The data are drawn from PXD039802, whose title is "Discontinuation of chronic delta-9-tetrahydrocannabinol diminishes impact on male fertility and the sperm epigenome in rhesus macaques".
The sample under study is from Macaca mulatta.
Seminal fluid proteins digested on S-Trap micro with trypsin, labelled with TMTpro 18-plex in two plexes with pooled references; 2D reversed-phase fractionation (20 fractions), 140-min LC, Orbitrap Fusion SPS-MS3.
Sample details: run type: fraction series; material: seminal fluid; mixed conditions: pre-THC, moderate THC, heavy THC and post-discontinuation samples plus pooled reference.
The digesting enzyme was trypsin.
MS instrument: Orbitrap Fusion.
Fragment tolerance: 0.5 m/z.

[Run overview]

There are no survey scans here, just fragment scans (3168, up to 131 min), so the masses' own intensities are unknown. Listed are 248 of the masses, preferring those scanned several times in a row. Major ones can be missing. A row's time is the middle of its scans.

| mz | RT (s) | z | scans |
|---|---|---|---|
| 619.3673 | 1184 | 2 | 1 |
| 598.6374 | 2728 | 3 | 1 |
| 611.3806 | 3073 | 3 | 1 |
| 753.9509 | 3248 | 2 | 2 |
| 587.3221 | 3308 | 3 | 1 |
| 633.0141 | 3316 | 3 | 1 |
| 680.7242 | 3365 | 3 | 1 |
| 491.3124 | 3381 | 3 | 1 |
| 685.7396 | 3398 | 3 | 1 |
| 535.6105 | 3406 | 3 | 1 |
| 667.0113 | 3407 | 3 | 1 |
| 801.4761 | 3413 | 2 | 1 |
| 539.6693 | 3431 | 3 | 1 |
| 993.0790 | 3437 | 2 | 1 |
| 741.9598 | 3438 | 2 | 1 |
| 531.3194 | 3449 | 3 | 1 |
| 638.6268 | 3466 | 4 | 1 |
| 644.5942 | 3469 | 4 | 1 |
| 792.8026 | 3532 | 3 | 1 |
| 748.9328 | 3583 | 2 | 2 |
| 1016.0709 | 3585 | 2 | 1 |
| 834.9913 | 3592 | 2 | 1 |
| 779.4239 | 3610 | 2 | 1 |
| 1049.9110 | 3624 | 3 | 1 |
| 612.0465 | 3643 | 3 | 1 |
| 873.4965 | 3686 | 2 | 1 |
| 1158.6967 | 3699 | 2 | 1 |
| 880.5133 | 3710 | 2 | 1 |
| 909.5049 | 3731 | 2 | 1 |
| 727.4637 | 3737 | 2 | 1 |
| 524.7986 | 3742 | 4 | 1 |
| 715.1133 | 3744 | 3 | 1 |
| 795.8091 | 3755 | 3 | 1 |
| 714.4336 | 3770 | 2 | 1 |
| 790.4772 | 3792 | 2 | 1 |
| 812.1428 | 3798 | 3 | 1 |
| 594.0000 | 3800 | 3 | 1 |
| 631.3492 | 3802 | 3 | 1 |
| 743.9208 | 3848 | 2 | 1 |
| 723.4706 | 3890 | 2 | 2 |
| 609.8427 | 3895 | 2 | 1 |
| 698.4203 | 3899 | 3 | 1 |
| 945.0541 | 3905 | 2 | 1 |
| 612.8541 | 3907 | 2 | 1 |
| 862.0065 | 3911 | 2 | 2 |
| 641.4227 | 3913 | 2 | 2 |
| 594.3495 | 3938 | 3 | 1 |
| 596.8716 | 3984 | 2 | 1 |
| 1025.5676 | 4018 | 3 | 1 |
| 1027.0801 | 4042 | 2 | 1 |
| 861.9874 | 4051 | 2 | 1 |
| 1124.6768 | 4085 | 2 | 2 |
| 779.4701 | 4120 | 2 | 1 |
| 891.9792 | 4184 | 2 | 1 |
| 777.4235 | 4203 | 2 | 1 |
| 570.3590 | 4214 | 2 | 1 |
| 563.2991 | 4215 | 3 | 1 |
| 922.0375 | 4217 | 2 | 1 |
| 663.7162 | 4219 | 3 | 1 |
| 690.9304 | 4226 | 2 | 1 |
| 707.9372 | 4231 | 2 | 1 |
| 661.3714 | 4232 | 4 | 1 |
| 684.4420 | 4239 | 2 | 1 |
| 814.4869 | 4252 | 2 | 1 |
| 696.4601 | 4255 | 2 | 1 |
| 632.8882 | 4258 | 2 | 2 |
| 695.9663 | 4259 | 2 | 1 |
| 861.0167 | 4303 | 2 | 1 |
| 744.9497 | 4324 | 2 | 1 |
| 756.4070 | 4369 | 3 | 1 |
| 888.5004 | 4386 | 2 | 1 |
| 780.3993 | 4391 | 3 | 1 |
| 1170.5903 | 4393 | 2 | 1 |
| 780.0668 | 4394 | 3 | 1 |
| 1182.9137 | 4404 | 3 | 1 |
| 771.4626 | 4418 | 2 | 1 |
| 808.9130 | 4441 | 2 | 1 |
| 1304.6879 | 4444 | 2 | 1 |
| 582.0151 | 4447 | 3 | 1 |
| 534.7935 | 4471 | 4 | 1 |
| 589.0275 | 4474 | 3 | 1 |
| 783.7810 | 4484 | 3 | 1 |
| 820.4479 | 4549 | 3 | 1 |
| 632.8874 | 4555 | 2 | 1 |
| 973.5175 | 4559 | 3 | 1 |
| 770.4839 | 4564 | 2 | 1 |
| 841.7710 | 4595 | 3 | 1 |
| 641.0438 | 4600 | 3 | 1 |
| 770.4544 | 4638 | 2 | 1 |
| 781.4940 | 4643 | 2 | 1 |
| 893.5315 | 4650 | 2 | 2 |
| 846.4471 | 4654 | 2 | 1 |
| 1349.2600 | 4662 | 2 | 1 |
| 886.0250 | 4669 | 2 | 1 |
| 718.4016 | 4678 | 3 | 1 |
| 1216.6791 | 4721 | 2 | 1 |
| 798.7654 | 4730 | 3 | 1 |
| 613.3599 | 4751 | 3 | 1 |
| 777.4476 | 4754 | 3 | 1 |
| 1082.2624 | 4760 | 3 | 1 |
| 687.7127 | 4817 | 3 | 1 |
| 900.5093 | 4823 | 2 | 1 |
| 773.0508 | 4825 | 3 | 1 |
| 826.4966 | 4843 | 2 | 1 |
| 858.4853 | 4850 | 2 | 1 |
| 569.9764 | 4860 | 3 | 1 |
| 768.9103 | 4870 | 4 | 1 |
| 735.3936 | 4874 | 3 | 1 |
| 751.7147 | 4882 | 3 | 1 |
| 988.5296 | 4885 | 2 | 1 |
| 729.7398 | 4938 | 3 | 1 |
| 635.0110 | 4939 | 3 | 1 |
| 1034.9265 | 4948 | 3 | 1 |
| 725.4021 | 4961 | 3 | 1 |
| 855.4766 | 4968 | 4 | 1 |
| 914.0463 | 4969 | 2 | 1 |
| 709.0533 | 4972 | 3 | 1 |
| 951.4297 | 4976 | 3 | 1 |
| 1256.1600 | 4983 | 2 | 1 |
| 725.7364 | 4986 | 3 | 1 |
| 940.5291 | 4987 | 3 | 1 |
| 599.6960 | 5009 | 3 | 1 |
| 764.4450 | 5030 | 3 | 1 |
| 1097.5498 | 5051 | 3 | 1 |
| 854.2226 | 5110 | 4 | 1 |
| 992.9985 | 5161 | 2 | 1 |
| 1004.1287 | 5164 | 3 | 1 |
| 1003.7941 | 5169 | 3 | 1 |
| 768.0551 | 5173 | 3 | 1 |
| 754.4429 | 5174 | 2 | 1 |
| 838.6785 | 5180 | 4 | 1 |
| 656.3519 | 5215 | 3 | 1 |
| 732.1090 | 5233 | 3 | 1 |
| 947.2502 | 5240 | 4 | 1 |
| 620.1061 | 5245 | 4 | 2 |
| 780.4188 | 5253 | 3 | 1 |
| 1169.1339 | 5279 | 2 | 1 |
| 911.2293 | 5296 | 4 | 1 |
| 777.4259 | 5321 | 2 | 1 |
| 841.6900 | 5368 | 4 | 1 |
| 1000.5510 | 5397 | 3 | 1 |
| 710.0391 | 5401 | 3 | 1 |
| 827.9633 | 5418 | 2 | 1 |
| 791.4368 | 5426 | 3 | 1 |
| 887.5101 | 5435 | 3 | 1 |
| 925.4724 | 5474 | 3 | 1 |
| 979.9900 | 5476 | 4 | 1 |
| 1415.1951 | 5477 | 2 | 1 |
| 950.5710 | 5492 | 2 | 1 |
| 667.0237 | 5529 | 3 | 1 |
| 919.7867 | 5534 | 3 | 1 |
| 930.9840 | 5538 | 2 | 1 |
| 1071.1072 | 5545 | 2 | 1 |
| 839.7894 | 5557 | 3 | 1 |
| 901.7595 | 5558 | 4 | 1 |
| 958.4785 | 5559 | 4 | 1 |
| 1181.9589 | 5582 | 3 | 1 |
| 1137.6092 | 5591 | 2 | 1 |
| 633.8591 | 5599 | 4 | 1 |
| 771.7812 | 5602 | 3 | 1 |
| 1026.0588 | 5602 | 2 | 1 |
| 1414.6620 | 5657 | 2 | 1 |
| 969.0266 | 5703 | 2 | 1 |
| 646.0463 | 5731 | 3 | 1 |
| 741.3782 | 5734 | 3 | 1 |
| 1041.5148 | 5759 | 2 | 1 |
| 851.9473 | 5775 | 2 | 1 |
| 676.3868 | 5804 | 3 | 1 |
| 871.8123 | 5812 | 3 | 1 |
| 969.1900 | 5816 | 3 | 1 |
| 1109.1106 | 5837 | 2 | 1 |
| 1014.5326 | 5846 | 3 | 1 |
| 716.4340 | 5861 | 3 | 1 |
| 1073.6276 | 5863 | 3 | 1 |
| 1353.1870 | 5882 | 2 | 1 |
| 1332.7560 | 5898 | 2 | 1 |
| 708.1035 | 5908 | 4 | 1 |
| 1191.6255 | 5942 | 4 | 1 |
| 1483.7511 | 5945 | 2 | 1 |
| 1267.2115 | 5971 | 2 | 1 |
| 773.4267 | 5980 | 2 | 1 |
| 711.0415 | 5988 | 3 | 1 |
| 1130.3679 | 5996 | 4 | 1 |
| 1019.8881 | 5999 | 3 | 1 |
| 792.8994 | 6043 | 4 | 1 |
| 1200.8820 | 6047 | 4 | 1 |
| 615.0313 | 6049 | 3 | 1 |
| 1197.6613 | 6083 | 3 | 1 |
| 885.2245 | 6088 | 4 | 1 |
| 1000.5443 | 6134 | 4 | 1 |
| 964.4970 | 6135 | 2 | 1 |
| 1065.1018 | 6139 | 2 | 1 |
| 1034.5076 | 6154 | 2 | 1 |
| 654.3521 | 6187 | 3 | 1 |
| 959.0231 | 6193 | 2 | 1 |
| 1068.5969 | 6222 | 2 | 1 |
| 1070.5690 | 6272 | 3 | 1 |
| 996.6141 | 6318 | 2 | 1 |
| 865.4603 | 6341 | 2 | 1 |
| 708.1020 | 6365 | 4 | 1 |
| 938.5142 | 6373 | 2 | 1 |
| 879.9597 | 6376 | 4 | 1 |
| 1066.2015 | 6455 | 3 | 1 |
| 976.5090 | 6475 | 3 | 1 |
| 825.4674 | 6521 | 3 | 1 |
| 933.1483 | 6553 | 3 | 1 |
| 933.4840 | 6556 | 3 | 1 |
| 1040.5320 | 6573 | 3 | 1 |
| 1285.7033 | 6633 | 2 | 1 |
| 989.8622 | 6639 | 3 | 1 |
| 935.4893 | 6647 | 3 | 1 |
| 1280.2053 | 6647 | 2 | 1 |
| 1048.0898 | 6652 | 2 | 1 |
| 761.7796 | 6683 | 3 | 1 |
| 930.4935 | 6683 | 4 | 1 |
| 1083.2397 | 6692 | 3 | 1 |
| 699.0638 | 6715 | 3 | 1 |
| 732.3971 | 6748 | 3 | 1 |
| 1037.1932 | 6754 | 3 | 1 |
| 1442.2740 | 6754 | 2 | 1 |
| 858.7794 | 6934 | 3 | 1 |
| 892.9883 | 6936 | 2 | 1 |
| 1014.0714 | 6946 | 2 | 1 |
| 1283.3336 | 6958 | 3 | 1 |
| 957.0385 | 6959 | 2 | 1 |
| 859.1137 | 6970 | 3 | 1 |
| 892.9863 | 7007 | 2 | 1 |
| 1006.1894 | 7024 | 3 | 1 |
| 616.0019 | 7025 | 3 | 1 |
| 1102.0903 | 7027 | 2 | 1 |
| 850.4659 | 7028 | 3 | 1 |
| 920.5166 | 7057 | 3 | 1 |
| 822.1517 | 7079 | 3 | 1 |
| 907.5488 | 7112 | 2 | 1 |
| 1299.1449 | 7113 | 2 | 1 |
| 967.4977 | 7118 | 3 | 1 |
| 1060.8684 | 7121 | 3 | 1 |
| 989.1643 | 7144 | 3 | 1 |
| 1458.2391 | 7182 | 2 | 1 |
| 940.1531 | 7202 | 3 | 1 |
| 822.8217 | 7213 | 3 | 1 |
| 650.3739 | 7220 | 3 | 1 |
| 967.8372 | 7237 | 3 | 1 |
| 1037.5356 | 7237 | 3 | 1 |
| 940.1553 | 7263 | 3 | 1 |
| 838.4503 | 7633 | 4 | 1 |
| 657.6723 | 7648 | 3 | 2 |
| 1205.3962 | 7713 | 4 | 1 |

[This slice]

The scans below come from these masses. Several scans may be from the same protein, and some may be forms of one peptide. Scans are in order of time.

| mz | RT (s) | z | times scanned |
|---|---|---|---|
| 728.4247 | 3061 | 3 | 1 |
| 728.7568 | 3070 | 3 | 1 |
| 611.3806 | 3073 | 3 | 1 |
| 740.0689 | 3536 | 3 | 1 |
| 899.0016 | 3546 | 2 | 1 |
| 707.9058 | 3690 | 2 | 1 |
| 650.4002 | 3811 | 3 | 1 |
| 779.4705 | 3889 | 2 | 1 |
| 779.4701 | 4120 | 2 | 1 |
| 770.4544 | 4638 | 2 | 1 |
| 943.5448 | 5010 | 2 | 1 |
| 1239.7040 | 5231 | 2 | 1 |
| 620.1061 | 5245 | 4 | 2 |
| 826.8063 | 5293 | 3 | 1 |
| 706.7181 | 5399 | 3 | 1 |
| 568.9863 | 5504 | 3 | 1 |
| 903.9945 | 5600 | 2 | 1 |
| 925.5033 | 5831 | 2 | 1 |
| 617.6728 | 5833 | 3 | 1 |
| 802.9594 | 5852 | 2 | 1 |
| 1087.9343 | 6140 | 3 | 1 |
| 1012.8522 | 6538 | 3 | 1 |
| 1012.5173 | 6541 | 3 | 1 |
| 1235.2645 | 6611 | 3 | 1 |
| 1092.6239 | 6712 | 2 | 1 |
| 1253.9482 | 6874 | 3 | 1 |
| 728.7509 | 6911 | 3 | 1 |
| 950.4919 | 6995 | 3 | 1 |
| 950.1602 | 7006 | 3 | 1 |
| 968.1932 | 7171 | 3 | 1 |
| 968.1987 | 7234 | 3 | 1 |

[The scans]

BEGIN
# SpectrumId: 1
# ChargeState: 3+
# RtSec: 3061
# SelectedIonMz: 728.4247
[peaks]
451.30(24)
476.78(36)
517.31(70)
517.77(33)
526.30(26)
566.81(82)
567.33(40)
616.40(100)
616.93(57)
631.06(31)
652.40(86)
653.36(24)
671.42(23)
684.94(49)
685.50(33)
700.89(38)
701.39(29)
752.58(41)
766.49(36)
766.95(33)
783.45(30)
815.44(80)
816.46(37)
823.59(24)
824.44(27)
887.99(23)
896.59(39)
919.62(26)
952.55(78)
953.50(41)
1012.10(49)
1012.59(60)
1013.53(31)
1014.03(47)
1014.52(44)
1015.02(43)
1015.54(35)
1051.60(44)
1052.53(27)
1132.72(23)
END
Match: [TMTpro]-HVIEIHVVHYNSK[TMTpro], 99%
Ion assignments:
- 451.30: y1
- 652.40: y3
- 815.44: y4
- 952.55: y5
- 476.78: y5^2+
- 1051.60: y6
- 526.30: y6^2+
- 700.89: y9^2+
- 783.45: b4
- 896.59: b5
- 517.31: b6^2+
- 1132.72: b7
- 566.81: b7^2+
- 616.40: b8^2+
- 684.94: b9^2+
- 766.49: b10^2+
- 823.59: b11^2+
- 653.36: y3 M+1
- 816.46: y4 M+1
- 953.50: y5 M+1
- 1052.53: y6 M+1

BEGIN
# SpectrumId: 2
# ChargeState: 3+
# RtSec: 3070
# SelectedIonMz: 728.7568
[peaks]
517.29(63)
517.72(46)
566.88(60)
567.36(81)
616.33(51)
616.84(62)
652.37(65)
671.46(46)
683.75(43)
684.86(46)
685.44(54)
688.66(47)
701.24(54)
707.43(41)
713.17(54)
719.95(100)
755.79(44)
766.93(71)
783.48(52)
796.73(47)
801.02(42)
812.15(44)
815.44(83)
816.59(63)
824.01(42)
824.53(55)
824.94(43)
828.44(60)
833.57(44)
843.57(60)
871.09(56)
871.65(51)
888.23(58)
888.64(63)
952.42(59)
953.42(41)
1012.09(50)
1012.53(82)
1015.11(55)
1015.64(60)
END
Match: [TMTpro]-HVIEIHVVHYNSK[TMTpro] picked at isotope +1, 99%
Ion assignments:
- 652.37: y3
- 815.44: y4
- 952.42: y5
- 701.24: y9^2+
- 871.65: y12^2+
- 783.48: b4
- 517.29: b6^2+
- 566.88: b7^2+
- 616.33: b8^2+
- 684.86: b9^2+
- 953.42: y5 M+1

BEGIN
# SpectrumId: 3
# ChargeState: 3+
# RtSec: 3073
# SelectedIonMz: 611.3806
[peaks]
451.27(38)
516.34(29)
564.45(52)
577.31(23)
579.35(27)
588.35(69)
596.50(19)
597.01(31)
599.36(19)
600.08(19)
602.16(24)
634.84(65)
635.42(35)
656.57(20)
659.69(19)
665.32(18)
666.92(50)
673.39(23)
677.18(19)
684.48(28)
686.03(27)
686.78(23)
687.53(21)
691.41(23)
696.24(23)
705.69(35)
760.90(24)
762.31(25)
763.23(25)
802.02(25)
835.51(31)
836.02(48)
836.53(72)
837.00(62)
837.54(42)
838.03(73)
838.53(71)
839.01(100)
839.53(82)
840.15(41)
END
Match: [TMTpro]-K[TMTpro]VTSEDLK[TMTpro], 90%
Ion assignments:
- 451.27: y1
- 564.45: y2
- 836.53: b2
- 577.31: b5^2+
- 634.84: b6^2+
- 691.41: b7^2+

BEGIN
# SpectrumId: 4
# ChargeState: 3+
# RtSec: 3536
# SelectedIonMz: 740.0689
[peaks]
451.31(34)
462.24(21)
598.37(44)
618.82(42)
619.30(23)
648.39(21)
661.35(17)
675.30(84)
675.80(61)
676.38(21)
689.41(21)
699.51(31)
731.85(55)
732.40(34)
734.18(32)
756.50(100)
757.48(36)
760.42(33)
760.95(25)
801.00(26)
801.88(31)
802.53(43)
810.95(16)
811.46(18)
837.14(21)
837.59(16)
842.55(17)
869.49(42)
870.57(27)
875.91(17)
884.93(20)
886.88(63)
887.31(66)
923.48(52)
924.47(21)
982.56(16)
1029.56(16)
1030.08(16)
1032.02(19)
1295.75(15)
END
Match: [TMTpro]-HSC[Carbamidomethyl]PHPSEILGTFK[TMTpro], 99%
Ion assignments:
- 451.31: y1
- 598.37: y2
- 699.51: y3
- 756.50: y4
- 869.49: y5
- 982.56: y6
- 1295.75: y9
- 648.39: y9^2+
- 689.41: b3
- 923.48: b5
- 462.24: b5^2+
- 618.82: b8^2+
- 675.30: b9^2+
- 731.85: b10^2+
- 760.42: b11^2+
- 810.95: b12^2+
- 884.93: b13^2+
- 801.88: b12-H2O^2+
- 661.35: a3
- 875.91: b13-H2O^2+ or b13-NH3^2+
- 734.18: parent-H2O^3+
- 757.48: y4 M+1
- 870.57: y5 M+1
- 924.47: b5 M+1

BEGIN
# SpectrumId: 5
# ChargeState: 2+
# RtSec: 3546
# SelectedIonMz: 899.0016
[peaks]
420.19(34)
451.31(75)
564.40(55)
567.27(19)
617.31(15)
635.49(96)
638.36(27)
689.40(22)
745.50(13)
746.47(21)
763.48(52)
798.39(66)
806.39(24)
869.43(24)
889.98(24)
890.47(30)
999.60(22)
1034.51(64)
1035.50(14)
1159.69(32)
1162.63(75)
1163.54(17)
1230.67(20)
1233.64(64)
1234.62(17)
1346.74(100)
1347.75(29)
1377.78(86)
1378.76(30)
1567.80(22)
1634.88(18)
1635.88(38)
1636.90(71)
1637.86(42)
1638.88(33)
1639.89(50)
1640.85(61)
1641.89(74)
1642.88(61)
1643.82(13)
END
Match: [TMTpro]-DFAC[Carbamidomethyl]VHQALK[TMTpro], 99%
Ion assignments:
- 451.31: y1
- 564.40: y2
- 635.49: y3
- 763.48: y4
- 999.60: y6
- 1159.69: y7
- 1230.67: y8
- 1377.78: y9
- 689.40: y9^2+
- 420.19: b1
- 567.27: b2
- 638.36: b3
- 798.39: b4
- 1034.51: b6
- 1162.63: b7
- 1233.64: b8
- 1346.74: b9
- 745.50: y4-H2O
- 746.47: y4-NH3
- 869.43: a5
- 617.31: b8^2+ or y3-H2O
- 889.98: parent-H2O^2+
- 1035.50: b6 M+1
- 1163.54: b7 M+1
- 1234.62: b8 M+1
- 1347.75: b9 M+1
- 1378.76: y9 M+1

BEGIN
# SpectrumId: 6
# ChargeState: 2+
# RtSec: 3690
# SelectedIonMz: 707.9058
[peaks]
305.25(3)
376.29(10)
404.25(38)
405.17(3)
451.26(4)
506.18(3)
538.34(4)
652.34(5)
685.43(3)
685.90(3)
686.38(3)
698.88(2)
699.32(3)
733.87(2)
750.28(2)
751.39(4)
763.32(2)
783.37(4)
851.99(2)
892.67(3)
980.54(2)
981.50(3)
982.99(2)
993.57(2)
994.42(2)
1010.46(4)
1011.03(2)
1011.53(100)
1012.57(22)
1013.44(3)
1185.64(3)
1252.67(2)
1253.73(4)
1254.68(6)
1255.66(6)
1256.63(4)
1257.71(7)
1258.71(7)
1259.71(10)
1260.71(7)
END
Match: [TMTpro]-VPMMNSK[TMTpro], 99%
Ion assignments:
- 451.26: y1
- 538.34: y2
- 652.34: y3
- 783.37: y4
- 1011.53: y6
- 506.18: y6^2+
- 404.25: b1
- 763.32: b4
- 993.57: y6-H2O
- 994.42: y6-NH3
- 376.29: a1
- 698.88: parent-H2O^2+
- 405.17: b1 M+1
- 1012.57: y6 M+1

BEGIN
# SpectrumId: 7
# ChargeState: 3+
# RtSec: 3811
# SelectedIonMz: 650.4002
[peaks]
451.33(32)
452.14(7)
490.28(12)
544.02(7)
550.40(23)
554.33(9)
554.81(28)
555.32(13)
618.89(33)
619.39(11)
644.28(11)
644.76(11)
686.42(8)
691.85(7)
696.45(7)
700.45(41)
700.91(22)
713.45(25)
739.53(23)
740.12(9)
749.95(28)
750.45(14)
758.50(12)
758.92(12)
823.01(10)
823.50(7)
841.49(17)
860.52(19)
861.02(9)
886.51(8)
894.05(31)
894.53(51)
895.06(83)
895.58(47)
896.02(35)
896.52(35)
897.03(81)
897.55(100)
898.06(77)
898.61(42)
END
Match: [TMTpro]-EK[TMTpro]LEQYVK[TMTpro], 99%
Ion assignments:
- 451.33: y1
- 550.40: y2
- 713.45: y3
- 841.49: y4
- 758.50: y7^2+
- 490.28: b3^2+
- 554.81: b4^2+
- 618.89: b5^2+
- 700.45: b6^2+
- 696.45: y3-NH3
- 644.76: parent-H2O^3+
- 452.14: y1 M+1

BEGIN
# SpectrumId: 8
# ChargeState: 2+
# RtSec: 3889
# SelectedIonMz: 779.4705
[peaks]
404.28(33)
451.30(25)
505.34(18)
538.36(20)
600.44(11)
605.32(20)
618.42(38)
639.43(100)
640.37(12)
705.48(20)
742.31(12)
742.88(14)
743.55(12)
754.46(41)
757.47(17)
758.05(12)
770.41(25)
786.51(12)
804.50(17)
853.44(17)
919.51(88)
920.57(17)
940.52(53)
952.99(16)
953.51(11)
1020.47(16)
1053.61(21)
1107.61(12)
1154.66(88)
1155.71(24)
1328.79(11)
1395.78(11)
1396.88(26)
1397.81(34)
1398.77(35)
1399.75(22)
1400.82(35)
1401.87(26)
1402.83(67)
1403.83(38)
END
Match: [TMTpro]-VTLSVDTSK[TMTpro], 99%
Ion assignments:
- 451.30: y1
- 538.36: y2
- 639.43: y3
- 754.46: y4
- 853.44: y5
- 940.52: y6
- 1053.61: y7
- 1154.66: y8
- 404.28: b1
- 505.34: b2
- 618.42: b3
- 705.48: b4
- 804.50: b5
- 919.51: b6
- 1020.47: b7
- 1107.61: b8
- 600.44: b3-H2O
- 786.51: b5-H2O
- 770.41: parent-H2O^2+
- 640.37: y3 M+1
- 920.57: b6 M+1
- 1155.71: y8 M+1

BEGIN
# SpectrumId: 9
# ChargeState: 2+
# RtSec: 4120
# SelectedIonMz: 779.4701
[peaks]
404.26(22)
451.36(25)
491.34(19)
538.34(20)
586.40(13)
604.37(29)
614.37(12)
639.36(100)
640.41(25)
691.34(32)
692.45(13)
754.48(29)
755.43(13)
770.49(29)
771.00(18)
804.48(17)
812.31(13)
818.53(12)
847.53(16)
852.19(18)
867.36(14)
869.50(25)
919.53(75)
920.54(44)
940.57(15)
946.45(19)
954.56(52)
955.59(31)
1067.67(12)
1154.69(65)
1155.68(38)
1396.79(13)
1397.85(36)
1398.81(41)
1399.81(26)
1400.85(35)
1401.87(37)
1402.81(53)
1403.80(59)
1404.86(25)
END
Same precursor as scan 8, but 4 min later. The peaks in common include scan 8's b5, b6, y1, y2, y3, y4, y6 and y8.
Match: [TMTpro]-VTLSVDTSK[TMTpro], 99%
Ion assignments:
- 451.36: y1
- 538.34: y2
- 639.36: y3
- 754.48: y4
- 940.57: y6
- 1154.69: y8
- 404.26: b1
- 804.48: b5
- 919.53: b6
- 770.49: parent-H2O^2+
- 640.41: y3 M+1
- 755.43: y4 M+1
- 920.54: b6 M+1
- 1155.68: y8 M+1

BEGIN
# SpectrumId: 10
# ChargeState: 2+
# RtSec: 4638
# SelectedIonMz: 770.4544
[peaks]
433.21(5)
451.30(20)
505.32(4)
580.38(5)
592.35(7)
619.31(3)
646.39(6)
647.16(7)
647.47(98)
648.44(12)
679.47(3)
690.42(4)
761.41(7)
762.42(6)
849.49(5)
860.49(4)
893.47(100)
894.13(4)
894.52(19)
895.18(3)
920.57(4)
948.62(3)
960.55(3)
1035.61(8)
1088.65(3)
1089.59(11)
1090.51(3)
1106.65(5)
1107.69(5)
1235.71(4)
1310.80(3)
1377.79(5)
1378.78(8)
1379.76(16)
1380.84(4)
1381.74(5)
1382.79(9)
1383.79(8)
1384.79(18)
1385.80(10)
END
Match: [TMTpro]-SISWDPVK[TMTpro], 99%
Ion assignments:
- 451.30: y1
- 647.47: y3
- 948.62: y5
- 1035.61: y6
- 505.32: b2
- 592.35: b3
- 893.47: b5
- 1089.59: b7
- 433.21: y1-H2O
- 648.44: y3 M+1
- 1090.51: b7 M+1

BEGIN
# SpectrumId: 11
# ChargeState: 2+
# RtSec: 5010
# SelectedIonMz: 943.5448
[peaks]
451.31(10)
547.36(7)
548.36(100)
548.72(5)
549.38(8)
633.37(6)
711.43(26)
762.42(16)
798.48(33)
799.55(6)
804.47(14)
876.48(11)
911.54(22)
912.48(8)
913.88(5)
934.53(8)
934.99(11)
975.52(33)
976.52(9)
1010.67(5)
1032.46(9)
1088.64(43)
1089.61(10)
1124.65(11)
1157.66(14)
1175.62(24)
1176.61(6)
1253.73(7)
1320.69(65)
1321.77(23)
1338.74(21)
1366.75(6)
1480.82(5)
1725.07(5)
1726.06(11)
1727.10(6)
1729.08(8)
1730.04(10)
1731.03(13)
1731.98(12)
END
Match: [TMTpro]-TNLENVLSYPK[TMTpro], 99%
Ion assignments:
- 451.31: y1
- 548.36: y2
- 711.43: y3
- 798.48: y4
- 911.54: y5
- 1010.67: y6
- 1124.65: y7
- 1253.73: y8
- 1366.75: y9
- 1480.82: y10
- 633.37: b3
- 762.42: b4
- 876.48: b5
- 975.52: b6
- 1088.64: b7
- 1175.62: b8
- 1338.74: b9
- 1157.66: b8-H2O
- 1320.69: b9-H2O
- 934.53: parent-H2O^2+
- 799.55: y4 M+1
- 912.48: y5 M+1
- 976.52: b6 M+1
- 1089.61: b7 M+1
- 1176.61: b8 M+1
- 1321.77: b9-H2O M+1

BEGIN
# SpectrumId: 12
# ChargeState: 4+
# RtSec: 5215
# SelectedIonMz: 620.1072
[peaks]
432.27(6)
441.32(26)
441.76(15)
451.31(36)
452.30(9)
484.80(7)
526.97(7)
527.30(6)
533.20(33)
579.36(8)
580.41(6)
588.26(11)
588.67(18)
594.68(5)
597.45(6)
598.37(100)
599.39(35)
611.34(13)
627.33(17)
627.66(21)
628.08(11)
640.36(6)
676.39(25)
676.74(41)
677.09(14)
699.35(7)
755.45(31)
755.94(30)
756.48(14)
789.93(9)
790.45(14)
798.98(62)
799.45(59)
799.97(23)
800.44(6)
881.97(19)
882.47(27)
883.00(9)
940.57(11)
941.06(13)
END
Match: [TMTpro]-HRLEDIEQALSPSVFK[TMTpro], 99%
Ion assignments:
- 451.31: y1
- 441.32: y5^2+
- 484.80: y6^2+
- 699.35: b9^2+
- 755.45: b10^2+
- 798.98: b11^2+
- 533.20: b11^3+
- 627.66: b14^3+
- 676.74: b15^3+
- 789.93: b11-H2O^2+
- 598.37: y2 or b2
- 940.57: y14^2+ or b14^2+
- 452.30: y1 M+1

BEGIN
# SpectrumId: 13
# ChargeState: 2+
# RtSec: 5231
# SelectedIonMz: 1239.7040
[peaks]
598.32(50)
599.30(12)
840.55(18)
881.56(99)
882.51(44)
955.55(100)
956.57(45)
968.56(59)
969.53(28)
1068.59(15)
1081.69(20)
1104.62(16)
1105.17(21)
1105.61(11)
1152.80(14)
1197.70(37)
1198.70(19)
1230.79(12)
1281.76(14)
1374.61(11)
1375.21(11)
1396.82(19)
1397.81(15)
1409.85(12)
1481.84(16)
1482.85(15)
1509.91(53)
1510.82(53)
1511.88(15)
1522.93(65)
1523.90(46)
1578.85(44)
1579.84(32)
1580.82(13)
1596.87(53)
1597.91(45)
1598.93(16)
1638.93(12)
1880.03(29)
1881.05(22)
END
Match: [TMTpro]-HRLEDIEQALSPSVFK[TMTpro] picked at isotope +1, 98%
Ion assignments:
- 881.56: y5
- 968.56: y6
- 1081.69: y7
- 1152.80: y8
- 1409.85: y10
- 1522.93: y11
- 840.55: b4
- 955.55: b5
- 1068.59: b6
- 1197.70: b7
- 1396.82: b9
- 1509.91: b10
- 1596.87: b11
- 1578.85: b11-H2O
- 1481.84: a10
- 598.32: y2 or b2
- 1880.03: y14 or b14
- 882.51: y5 M+1
- 956.57: b5 M+1
- 969.53: y6 M+1
- 1198.70: b7 M+1
- 1397.81: b9 M+1
- 1510.82: b10 M+1
- 1523.90: y11 M+1
- 1579.84: b11-H2O M+1
- 1597.91: b11 M+1

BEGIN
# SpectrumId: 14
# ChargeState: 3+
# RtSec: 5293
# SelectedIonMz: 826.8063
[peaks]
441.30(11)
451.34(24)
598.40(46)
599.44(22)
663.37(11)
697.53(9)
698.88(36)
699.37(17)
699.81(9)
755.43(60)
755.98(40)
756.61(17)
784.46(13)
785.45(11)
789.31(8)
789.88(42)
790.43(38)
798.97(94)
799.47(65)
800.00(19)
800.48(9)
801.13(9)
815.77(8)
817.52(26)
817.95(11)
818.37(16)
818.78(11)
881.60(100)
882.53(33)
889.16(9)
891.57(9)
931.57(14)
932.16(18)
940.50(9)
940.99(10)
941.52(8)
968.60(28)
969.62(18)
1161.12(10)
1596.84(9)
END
Match: [TMTpro]-HRLEDIEQALSPSVFK[TMTpro] picked at isotope +1, 99%
Ion assignments:
- 451.34: y1
- 697.53: y3
- 784.46: y4
- 881.60: y5
- 441.30: y5^2+
- 968.60: y6
- 663.37: b8^2+
- 698.88: b9^2+
- 755.43: b10^2+
- 1596.84: b11
- 798.97: b11^2+
- 789.88: b11-H2O^2+
- 598.40: y2 or b2
- 931.57: b14-H2O^2+ or y14-H2O^2+
- 940.50: y14^2+ or b14^2+
- 882.53: y5 M+1
- 969.62: y6 M+1

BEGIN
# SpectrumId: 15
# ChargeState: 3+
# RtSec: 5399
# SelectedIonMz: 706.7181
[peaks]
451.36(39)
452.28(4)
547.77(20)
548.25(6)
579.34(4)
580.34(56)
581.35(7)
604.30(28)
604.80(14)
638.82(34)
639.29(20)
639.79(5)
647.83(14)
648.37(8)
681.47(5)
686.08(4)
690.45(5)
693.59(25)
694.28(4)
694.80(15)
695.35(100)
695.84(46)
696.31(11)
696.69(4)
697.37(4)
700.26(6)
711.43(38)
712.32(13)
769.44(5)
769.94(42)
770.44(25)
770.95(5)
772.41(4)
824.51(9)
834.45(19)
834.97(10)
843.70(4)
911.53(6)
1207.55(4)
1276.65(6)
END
Match: [TMTpro]-VTTNQDMLSIMEK[TMTpro], 99%
Ion assignments:
- 451.36: y1
- 580.34: y2
- 711.43: y3
- 824.51: y4
- 911.53: y5
- 547.77: b7^2+
- 1207.55: b8
- 604.30: b8^2+
- 647.83: b9^2+
- 769.94: b11^2+
- 834.45: b12^2+
- 1276.65: b9-H2O
- 638.82: b9-H2O^2+
- 695.35: b10-H2O^2+
- 452.28: y1 M+1
- 581.35: y2 M+1
- 712.32: y3 M+1

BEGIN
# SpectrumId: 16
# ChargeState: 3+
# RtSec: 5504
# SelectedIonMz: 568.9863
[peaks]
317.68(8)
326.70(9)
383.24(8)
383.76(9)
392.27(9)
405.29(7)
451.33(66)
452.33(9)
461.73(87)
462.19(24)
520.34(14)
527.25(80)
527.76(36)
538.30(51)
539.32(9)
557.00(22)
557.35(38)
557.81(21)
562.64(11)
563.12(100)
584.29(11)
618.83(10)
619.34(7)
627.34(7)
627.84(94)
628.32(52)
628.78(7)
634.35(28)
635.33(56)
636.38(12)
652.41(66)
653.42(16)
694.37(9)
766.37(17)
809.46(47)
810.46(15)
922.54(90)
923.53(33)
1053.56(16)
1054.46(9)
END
Match: [TMTpro]-EFIDLMNSK[TMTpro], 99%
Ion assignments:
- 451.33: y1
- 538.30: y2
- 652.41: y3
- 326.70: y3^2+
- 392.27: y4^2+
- 694.37: b3
- 809.46: b4
- 405.29: b4^2+
- 922.54: b5
- 461.73: b5^2+
- 1053.56: b6
- 527.25: b6^2+
- 584.29: b7^2+
- 627.84: b8^2+
- 520.34: y2-H2O
- 634.35: y3-H2O
- 635.33: y3-NH3
- 317.68: y3-H2O^2+
- 766.37: y4-NH3
- 383.24: y4-H2O^2+
- 627.34: y8-H2O^2+
- 618.83: b8-H2O^2+
- 452.33: y1 M+1
- 539.32: y2 M+1
- 653.42: y3 M+1
- 810.46: b4 M+1
- 923.53: b5 M+1
- 1054.46: b6 M+1

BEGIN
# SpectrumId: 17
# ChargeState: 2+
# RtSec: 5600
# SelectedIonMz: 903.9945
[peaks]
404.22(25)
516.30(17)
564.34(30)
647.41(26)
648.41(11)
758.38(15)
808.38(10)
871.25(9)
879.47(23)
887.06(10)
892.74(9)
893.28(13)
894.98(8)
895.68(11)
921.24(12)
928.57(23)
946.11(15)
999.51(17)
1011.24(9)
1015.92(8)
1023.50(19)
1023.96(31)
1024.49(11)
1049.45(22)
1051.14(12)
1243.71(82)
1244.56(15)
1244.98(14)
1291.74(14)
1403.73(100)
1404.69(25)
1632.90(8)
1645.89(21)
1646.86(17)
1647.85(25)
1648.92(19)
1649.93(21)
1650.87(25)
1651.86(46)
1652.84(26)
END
Match: [TMTpro]-VC[Carbamidomethyl]PFAGILENGAVR, 99%
Ion assignments:
- 516.30: y5
- 758.38: y7
- 928.57: y9
- 999.51: y10
- 1243.71: y12
- 1403.73: y13
- 404.22: b1
- 564.34: b2
- 808.38: b4
- 879.47: b5
- 1049.45: b7
- 1291.74: b9
- 1632.90: b13
- 894.98: parent-H2O^2+
- 1244.56: y12 M+1
- 1404.69: y13 M+1

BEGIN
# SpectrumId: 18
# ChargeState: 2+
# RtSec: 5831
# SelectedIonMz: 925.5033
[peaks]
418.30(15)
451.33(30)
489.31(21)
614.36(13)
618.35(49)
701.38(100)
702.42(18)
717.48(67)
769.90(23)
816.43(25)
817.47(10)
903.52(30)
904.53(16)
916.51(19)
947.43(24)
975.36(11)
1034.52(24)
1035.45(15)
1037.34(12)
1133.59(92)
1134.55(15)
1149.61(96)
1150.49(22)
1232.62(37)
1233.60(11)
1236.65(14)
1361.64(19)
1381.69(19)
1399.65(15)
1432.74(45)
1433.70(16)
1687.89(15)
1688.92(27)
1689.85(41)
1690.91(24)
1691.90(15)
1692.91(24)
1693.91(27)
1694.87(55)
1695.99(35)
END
Match: [TMTpro]-LAEVWMDSYK[TMTpro], 99%
Ion assignments:
- 451.33: y1
- 614.36: y2
- 701.38: y3
- 816.43: y4
- 947.43: y5
- 1133.59: y6
- 1232.62: y7
- 1361.64: y8
- 1432.74: y9
- 418.30: b1
- 489.31: b2
- 618.35: b3
- 717.48: b4
- 903.52: b5
- 1034.52: b6
- 1149.61: b7
- 1236.65: b8
- 1399.65: b9
- 1381.69: b9-H2O
- 916.51: parent-H2O^2+
- 702.42: y3 M+1
- 817.47: y4 M+1
- 904.53: b5 M+1
- 1035.45: b6 M+1
- 1134.55: y6 M+1
- 1150.49: b7 M+1
- 1233.60: y7 M+1
- 1433.70: y9 M+1

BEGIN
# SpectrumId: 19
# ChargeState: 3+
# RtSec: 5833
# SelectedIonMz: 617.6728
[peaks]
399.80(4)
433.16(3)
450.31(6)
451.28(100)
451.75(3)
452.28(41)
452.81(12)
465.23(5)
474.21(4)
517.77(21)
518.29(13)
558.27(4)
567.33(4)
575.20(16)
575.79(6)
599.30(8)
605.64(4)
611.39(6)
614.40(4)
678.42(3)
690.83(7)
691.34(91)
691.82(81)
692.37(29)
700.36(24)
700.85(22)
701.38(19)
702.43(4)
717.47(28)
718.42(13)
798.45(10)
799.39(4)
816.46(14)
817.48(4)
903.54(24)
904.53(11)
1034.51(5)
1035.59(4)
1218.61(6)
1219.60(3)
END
Match: [TMTpro]-LAEVWMDSYK[TMTpro] picked at isotope +1, 99%
Ion assignments:
- 451.28: y1
- 614.40: y2
- 816.46: y4
- 474.21: y5^2+
- 567.33: y6^2+
- 717.47: b4
- 903.54: b5
- 1034.51: b6
- 517.77: b6^2+
- 575.20: b7^2+
- 700.36: b9^2+
- 798.45: y4-H2O
- 465.23: y5-H2O^2+
- 558.27: y6-H2O^2+
- 1218.61: b8-H2O
- 691.34: b9-H2O^2+
- 611.39: parent-H2O^3+
- 718.42: b4 M+1
- 817.48: y4 M+1
- 904.53: b5 M+1
- 1035.59: b6 M+1
- 1219.60: b8-H2O M+1

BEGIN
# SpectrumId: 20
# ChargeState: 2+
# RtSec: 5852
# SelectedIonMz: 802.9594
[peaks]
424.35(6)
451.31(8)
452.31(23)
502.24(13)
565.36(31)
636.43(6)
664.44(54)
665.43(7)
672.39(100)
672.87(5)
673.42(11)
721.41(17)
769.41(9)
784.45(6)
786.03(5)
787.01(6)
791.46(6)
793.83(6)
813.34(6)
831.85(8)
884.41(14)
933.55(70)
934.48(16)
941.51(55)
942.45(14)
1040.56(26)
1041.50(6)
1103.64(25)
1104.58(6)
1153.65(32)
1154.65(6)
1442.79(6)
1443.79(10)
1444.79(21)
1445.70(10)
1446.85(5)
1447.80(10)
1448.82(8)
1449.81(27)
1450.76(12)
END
Match: [TMTpro]-FLVGPDGIPVMR, 99%
Ion assignments:
- 502.24: y4
- 672.39: y6
- 884.41: y8
- 941.51: y9
- 1040.56: y10
- 1153.65: y11
- 452.31: b1
- 565.36: b2
- 664.44: b3
- 721.41: b4
- 933.55: b6
- 1103.64: b8
- 769.41: y7-H2O
- 424.35: a1
- 636.43: a3
- 793.83: parent-H2O^2+
- 665.43: b3 M+1
- 934.48: b6 M+1
- 942.45: y9 M+1
- 1041.50: y10 M+1
- 1104.58: b8 M+1
- 1154.65: y11 M+1

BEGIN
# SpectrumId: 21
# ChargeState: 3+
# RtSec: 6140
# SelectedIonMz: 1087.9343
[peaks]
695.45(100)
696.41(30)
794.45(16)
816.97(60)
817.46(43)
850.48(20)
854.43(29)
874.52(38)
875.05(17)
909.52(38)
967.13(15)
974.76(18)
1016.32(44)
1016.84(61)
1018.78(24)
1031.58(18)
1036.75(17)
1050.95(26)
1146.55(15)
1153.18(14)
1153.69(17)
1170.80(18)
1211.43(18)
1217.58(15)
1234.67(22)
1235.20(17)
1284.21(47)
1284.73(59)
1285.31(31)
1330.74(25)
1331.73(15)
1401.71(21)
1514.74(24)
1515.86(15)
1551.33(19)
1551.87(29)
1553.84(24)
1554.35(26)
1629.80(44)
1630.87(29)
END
Match: [TMTpro]-GTIYDYEAIALN[Deamidated]K[TMTpro]NEYVPFK[TMTpro], 95%
Ion assignments:
- 695.45: y3
- 794.45: y4
- 816.97: y8^2+
- 874.52: y9^2+
- 854.43: b5
- 1146.55: b7
- 1217.58: b8
- 1330.74: b9
- 1401.71: b10
- 1514.74: b11
- 1629.80: b12
- 1031.58: b13^2+
- 1153.18: b15^2+
- 1234.67: b16^2+
- 1284.21: b17^2+
- 696.41: y3 M+1
- 1331.73: b9 M+1
- 1515.86: b11 M+1
- 1630.87: b12 M+1

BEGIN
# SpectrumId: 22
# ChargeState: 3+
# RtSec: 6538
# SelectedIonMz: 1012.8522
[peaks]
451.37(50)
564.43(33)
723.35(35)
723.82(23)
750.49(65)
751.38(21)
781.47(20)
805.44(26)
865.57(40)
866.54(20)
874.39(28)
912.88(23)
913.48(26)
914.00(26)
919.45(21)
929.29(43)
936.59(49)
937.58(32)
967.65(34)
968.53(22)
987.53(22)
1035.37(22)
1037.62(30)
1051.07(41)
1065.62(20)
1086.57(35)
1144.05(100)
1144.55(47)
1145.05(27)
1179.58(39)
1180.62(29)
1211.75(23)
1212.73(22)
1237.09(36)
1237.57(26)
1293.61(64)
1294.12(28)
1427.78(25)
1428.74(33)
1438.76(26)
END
Match: [TMTpro]-VYITWPDEHYSEFQ[Deamidated]ADWLK[TMTpro], 90%
Ion assignments:
- 451.37: y1
- 564.43: y2
- 750.49: y3
- 865.57: y4
- 936.59: y5
- 1065.62: y6
- 1212.73: y7
- 1428.74: y9
- 929.29: y12^2+
- 1035.37: y14^2+
- 781.47: b4
- 967.65: b5
- 723.35: b9^2+
- 912.88: b12^2+
- 1051.07: b14^2+
- 1086.57: b15^2+
- 1144.05: b16^2+
- 1237.09: b17^2+
- 1293.61: b18^2+
- 919.45: y5-NH3
- 1427.78: b9-H2O
- 751.38: y3 M+1
- 866.54: y4 M+1
- 937.58: y5 M+1
- 968.53: b5 M+1

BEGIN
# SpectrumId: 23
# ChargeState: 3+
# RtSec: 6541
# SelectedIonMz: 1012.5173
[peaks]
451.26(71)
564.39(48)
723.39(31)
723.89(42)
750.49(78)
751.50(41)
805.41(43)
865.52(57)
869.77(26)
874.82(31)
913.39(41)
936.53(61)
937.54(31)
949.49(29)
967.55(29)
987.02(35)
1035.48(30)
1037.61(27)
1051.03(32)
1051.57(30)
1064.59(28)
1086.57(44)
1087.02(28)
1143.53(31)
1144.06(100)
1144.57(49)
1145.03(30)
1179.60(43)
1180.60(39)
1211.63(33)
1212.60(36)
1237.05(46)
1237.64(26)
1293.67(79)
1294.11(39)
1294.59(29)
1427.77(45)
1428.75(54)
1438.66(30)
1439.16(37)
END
Against scan 22, this peptide measures about 1.00 Da lighter. Recurring here: scan 22's b9^2+, b17^2+, y1, y2, y3, y4, y5 and y14^2+.
Match: [TMTpro]-VYITWPDEHYSEFQADWLK[TMTpro], 99%
Ion assignments:
- 451.26: y1
- 564.39: y2
- 750.49: y3
- 865.52: y4
- 936.53: y5
- 1211.63: y7
- 1427.77: y9
- 1035.48: y14^2+
- 967.55: b5
- 1179.60: b7
- 723.39: b9^2+
- 913.39: b12^2+
- 1143.53: b16^2+
- 1237.05: b17^2+
- 949.49: b5-H2O
- 1064.59: y6 or b6
- 751.50: y3 M+1
- 937.54: y5 M+1
- 1180.60: b7 M+1

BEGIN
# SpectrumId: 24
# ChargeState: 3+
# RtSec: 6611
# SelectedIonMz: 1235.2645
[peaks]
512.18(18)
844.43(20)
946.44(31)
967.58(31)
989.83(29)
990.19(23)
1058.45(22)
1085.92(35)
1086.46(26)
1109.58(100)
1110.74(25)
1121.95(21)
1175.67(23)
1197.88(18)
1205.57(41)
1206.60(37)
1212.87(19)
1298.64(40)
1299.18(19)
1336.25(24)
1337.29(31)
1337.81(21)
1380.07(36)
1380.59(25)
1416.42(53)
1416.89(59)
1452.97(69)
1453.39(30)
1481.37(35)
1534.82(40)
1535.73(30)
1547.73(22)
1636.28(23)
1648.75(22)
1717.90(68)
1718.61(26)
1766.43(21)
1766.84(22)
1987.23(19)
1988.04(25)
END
Match: [TMTpro]-YTTFEYPNTINFSC[Carbamidomethyl]NTGFYLN[Deamidated]GANSAK[TMTpro], 25%
Ion assignments:
- 1547.73: y12
- 1085.92: y17^2+
- 1380.07: y22^2+
- 946.44: b5
- 1109.58: b6
- 1534.82: b10
- 1648.75: b11
- 1110.74: b6 M+1
- 1535.73: b10 M+1

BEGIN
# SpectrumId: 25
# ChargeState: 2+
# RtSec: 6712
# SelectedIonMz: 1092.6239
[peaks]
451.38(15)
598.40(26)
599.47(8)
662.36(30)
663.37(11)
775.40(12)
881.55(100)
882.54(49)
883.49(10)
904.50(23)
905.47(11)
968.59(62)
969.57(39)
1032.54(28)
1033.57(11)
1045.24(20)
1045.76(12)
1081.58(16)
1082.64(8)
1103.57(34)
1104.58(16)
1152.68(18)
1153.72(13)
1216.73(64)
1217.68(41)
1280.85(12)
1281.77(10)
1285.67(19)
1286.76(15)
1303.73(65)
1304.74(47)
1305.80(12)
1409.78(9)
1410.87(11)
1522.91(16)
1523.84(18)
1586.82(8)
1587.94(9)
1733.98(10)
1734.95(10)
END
Match: [TMTpro]-LEDIEQALSPSVFK[TMTpro], 99%
Ion assignments:
- 451.38: y1
- 598.40: y2
- 881.55: y5
- 968.59: y6
- 1081.58: y7
- 1152.68: y8
- 1280.85: y9
- 1409.78: y10
- 1522.91: y11
- 662.36: b3
- 775.40: b4
- 904.50: b5
- 1032.54: b6
- 1103.57: b7
- 1216.73: b8
- 1303.73: b9
- 1586.82: b12
- 1733.98: b13
- 1285.67: b9-H2O
- 599.47: y2 M+1
- 663.37: b3 M+1
- 882.54: y5 M+1
- 905.47: b5 M+1
- 969.57: y6 M+1
- 1033.57: b6 M+1
- 1082.64: y7 M+1
- 1104.58: b7 M+1
- 1153.72: y8 M+1
- 1217.68: b8 M+1
- 1281.77: y9 M+1
- 1286.76: b9-H2O M+1
- 1304.74: b9 M+1
- 1523.84: y11 M+1
- 1587.94: b12 M+1
- 1734.95: b13 M+1

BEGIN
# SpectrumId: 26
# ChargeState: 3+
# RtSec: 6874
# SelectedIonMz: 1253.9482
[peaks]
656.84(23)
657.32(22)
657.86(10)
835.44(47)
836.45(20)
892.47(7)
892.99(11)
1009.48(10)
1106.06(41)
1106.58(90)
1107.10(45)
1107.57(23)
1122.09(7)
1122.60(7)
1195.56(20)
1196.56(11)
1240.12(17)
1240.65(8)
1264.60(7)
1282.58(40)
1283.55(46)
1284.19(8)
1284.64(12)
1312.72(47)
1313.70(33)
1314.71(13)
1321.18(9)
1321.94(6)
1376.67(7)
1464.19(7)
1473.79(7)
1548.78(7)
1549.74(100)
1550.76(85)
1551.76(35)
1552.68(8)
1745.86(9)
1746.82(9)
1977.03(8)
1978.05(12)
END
Match: [TMTpro]-C[Carbamidomethyl]TEEGQWSPGIPVC[Carbamidomethyl]APITC[Carbamidomethyl]PPPSVPMFATLR, 90%
Ion assignments:
- 835.44: y7
- 1312.72: y12
- 656.84: y12^2+
- 892.47: y16^2+
- 1106.06: y20^2+
- 1240.12: y23^2+
- 1283.55: y24^2+
- 1376.67: y25^2+
- 1009.48: b6
- 1195.56: b7
- 1282.58: b8
- 1549.74: b11
- 1745.86: b13
- 1977.03: b15
- 836.45: y7 M+1
- 1196.56: b7 M+1
- 1313.70: y12 M+1
- 1550.76: b11 M+1
- 1746.82: b13 M+1

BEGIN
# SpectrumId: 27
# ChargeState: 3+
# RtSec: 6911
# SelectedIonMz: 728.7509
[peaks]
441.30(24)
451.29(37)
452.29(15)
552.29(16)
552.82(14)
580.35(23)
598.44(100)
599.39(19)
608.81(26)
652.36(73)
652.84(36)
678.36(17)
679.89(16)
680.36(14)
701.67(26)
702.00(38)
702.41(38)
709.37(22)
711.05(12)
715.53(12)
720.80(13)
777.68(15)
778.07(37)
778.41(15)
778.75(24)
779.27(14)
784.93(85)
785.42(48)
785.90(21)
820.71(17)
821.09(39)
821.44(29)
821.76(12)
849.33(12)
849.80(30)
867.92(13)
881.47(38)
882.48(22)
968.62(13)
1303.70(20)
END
The same neutral mass as scan 25, at another charge, but 3 min later. Recurring here: scan 25's b9, y1, y2, y5 and y6.
Match: [TMTpro]-LEDIEQALSPSVFK[TMTpro], 90%
Ion assignments:
- 451.29: y1
- 598.44: y2
- 881.47: y5
- 441.30: y5^2+
- 968.62: y6
- 552.29: b7^2+
- 608.81: b8^2+
- 1303.70: b9
- 652.36: b9^2+
- 867.92: b13^2+
- 580.35: y2-H2O
- 680.36: y3-NH3
- 784.93: b12-H2O^2+
- 452.29: y1 M+1
- 599.39: y2 M+1
- 882.48: y5 M+1

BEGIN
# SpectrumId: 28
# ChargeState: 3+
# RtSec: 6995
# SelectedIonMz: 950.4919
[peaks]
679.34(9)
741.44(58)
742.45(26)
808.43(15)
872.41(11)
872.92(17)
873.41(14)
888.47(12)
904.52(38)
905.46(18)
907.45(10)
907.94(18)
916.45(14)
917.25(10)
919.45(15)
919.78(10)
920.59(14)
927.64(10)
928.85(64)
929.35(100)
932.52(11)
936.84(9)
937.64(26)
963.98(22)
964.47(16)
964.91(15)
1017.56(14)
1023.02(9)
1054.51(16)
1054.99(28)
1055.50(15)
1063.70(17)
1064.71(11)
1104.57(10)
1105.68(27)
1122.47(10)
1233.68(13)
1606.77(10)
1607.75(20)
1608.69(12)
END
Match: [TMTpro]-LM[Oxidation]QILWHDEEESLYPAVWLR picked at isotope +1, 90%
Ion assignments:
- 741.44: y6
- 904.52: y7
- 1017.56: y8
- 1104.57: y9
- 1233.68: y10
- 1606.77: y13
- 872.41: y14^2+
- 919.45: b5
- 1105.68: b6
- 679.34: b8^2+
- 808.43: b10^2+
- 873.41: b11^2+
- 916.45: b12^2+
- 1054.99: b14^2+
- 907.45: b12-H2O^2+
- 963.98: b13-H2O^2+
- 742.45: y6 M+1
- 905.46: y7 M+1

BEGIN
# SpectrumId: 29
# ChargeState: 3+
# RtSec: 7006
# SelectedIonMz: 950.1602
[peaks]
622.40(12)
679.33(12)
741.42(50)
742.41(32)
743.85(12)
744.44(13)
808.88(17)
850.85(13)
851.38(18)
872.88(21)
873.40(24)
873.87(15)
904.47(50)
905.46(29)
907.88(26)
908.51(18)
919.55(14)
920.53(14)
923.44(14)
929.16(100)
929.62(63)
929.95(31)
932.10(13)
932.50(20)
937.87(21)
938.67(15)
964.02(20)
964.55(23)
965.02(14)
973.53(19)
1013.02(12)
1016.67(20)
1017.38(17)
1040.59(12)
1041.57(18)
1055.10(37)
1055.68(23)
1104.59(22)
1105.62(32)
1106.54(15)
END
Match: [TMTpro]-LM[Oxidation]QILWHDEEESLYPAVWLR, 90%
Ion assignments:
- 741.42: y6
- 904.47: y7
- 1104.59: y9
- 919.55: b5
- 1105.62: b6
- 679.33: b8^2+
- 743.85: b9^2+
- 808.88: b10^2+
- 873.40: b11^2+
- 905.46: y7 M+1
- 1106.54: b6 M+1

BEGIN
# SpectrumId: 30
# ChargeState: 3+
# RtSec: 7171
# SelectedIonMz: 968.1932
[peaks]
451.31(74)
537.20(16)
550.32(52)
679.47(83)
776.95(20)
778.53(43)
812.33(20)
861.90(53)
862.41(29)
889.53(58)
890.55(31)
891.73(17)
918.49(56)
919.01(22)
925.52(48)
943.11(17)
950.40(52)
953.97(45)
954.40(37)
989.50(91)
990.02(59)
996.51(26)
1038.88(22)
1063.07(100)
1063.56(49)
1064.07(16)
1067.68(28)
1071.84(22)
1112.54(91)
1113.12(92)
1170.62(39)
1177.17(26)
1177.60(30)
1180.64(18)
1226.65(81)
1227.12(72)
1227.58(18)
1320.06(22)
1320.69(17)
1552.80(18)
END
Match: [TMTpro]-SYETAQDAPDGLAVLAAFVEVK[TMTpro], 90%
Ion assignments:
- 451.31: y1
- 550.32: y2
- 679.47: y3
- 778.53: y4
- 925.52: y5
- 996.51: y6
- 1067.68: y7
- 1180.64: y8
- 1170.62: b8
- 1552.80: b12
- 776.95: b12^2+
- 812.33: b13^2+
- 861.90: b14^2+
- 918.49: b15^2+
- 953.97: b16^2+
- 989.50: b17^2+
- 1063.07: b18^2+
- 1112.54: b19^2+
- 1177.17: b20^2+
- 1226.65: b21^2+

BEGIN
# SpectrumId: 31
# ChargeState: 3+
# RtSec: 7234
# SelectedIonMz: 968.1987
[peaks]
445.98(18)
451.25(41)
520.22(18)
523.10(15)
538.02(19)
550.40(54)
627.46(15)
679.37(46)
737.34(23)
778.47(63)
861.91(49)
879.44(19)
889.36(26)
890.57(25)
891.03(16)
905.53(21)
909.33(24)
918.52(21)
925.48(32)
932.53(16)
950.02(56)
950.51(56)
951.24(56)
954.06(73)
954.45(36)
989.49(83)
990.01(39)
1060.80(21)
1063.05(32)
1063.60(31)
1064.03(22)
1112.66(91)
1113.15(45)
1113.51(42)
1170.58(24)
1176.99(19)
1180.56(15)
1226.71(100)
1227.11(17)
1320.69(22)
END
Same precursor as scan 30. Recurring here: scan 30's b20^2+, b21^2+, y1, y2, y3, y4, y5 and y8.
Match: [TMTpro]-SYETAQDAPDGLAVLAAFVEVK[TMTpro], 90%
Ion assignments:
- 451.25: y1
- 550.40: y2
- 679.37: y3
- 778.47: y4
- 925.48: y5
- 1180.56: y8
- 1170.58: b8
- 861.91: b14^2+
- 918.52: b15^2+
- 954.06: b16^2+
- 989.49: b17^2+
- 1063.05: b18^2+
- 1112.66: b19^2+
- 1176.99: b20^2+
- 1226.71: b21^2+
- 909.33: b15-H2O^2+

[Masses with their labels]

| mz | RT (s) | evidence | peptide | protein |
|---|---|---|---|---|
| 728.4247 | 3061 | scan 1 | [TMTpro]-HVIEIHVVHYNSK[TMTpro] | CA6 |
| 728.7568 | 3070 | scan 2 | [TMTpro]-HVIEIHVVHYNSK[TMTpro] picked at isotope +1 | CA6 |
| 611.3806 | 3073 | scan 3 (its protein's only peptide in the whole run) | [TMTpro]-K[TMTpro]VTSEDLK[TMTpro] | IL1RAP (rests on one peptide) |
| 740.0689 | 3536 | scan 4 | [TMTpro]-HSC[Carbamidomethyl]PHPSEILGTFK[TMTpro] | GPX5 |
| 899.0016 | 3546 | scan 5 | [TMTpro]-DFAC[Carbamidomethyl]VHQALK[TMTpro] | SERPING1 |
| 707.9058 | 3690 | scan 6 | [TMTpro]-VPMMNSK[TMTpro] | SERPING1 |
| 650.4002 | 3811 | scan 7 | [TMTpro]-EK[TMTpro]LEQYVK[TMTpro] | GALNT6 |
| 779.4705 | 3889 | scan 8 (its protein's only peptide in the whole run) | [TMTpro]-VTLSVDTSK[TMTpro] | a variant or close relative of IGHV4-127 (rests on one peptide) |
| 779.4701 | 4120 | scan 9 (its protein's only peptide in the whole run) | [TMTpro]-VTLSVDTSK[TMTpro] | a variant or close relative of IGHV4-127 (rests on one peptide) |
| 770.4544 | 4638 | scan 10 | [TMTpro]-SISWDPVK[TMTpro] | GPX5 |
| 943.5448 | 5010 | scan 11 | [TMTpro]-TNLENVLSYPK[TMTpro] | SERPING1 |
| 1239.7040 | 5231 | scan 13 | [TMTpro]-HRLEDIEQALSPSVFK[TMTpro] picked at isotope +1 | SERPING1 |
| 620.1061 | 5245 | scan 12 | [TMTpro]-HRLEDIEQALSPSVFK[TMTpro] | SERPING1 |
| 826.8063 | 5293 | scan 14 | [TMTpro]-HRLEDIEQALSPSVFK[TMTpro] picked at isotope +1 | SERPING1 |
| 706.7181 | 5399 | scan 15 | [TMTpro]-VTTNQDMLSIMEK[TMTpro] | SERPING1 |
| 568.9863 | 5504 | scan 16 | [TMTpro]-EFIDLMNSK[TMTpro] | BBOX1 |
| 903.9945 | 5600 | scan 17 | [TMTpro]-VC[Carbamidomethyl]PFAGILENGAVR | APOH |
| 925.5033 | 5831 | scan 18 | [TMTpro]-LAEVWMDSYK[TMTpro] | GALNT6 |
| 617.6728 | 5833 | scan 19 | [TMTpro]-LAEVWMDSYK[TMTpro] picked at isotope +1 | GALNT6 |
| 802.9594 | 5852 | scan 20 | [TMTpro]-FLVGPDGIPVMR | GPX5 |
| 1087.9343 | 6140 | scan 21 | [TMTpro]-GTIYDYEAIALN[Deamidated]K[TMTpro]NEYVPFK[TMTpro] | GPX5 |
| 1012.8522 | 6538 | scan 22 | [TMTpro]-VYITWPDEHYSEFQ[Deamidated]ADWLK[TMTpro] | BBOX1 |
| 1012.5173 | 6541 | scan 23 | [TMTpro]-VYITWPDEHYSEFQADWLK[TMTpro] | BBOX1 |
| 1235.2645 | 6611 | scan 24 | [TMTpro]-YTTFEYPNTINFSC[Carbamidomethyl]NTGFYLN[Deamidated]GANSAK[TMTpro] (only a guess) | APOH, if the peptide is right |
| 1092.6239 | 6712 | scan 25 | [TMTpro]-LEDIEQALSPSVFK[TMTpro] | SERPING1 |
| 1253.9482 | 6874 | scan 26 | [TMTpro]-C[Carbamidomethyl]TEEGQWSPGIPVC[Carbamidomethyl]APITC[Carbamidomethyl]PPPSVPMFATLR | APOH |
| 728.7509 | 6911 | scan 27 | [TMTpro]-LEDIEQALSPSVFK[TMTpro] | SERPING1 |
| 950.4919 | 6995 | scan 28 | [TMTpro]-LM[Oxidation]QILWHDEEESLYPAVWLR picked at isotope +1 | BBOX1 |
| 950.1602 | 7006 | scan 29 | [TMTpro]-LM[Oxidation]QILWHDEEESLYPAVWLR | BBOX1 |
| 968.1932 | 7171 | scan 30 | [TMTpro]-SYETAQDAPDGLAVLAAFVEVK[TMTpro] | CA6 |
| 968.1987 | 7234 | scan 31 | [TMTpro]-SYETAQDAPDGLAVLAAFVEVK[TMTpro] | CA6 |

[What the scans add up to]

- Scans 1, 2, 30 and 31: 2 peptides of Carbonic anhydrase (CA6, F7GGG0). These scans cover residues 137-149 and 152-173 of its 336 residues.
- Scans 4, 10, 20 and 21: 4 peptides of Glutathione peroxidase (GPX5, F6Q074). These scans cover residues 38-57, 154-175 and 186-197 of its 221 residues.
- Scans 5, 6, 11, 12, 13, 14, 15, 25 and 27: 6 peptides of Plasma protease C1 inhibitor (SERPING1, F7F4G6). These scans cover residues 318-338, 449-455, 492-507 and 530-542 of its 627 residues.
- Scans 7, 18 and 19: 2 peptides of Polypeptide N-acetylgalactosaminyltransferase (GALNT6, F7FDF4). These scans cover residues 226-233 and 431-440 of its 622 residues.
- Scans 16, 22, 23, 28 and 29: 3 peptides of Gamma-butyrobetaine dioxygenase (BBOX1, F6YUX3). These scans cover residues 16-35, 74-92 and 316-324 of its 387 residues.
- Scans 17 and 26: 2 peptides of Beta-2-glycoprotein 1 (APOH, F6UM69). These scans cover residues 110-123 and 151-181 of its 371 residues. Scan 24 may belong here too.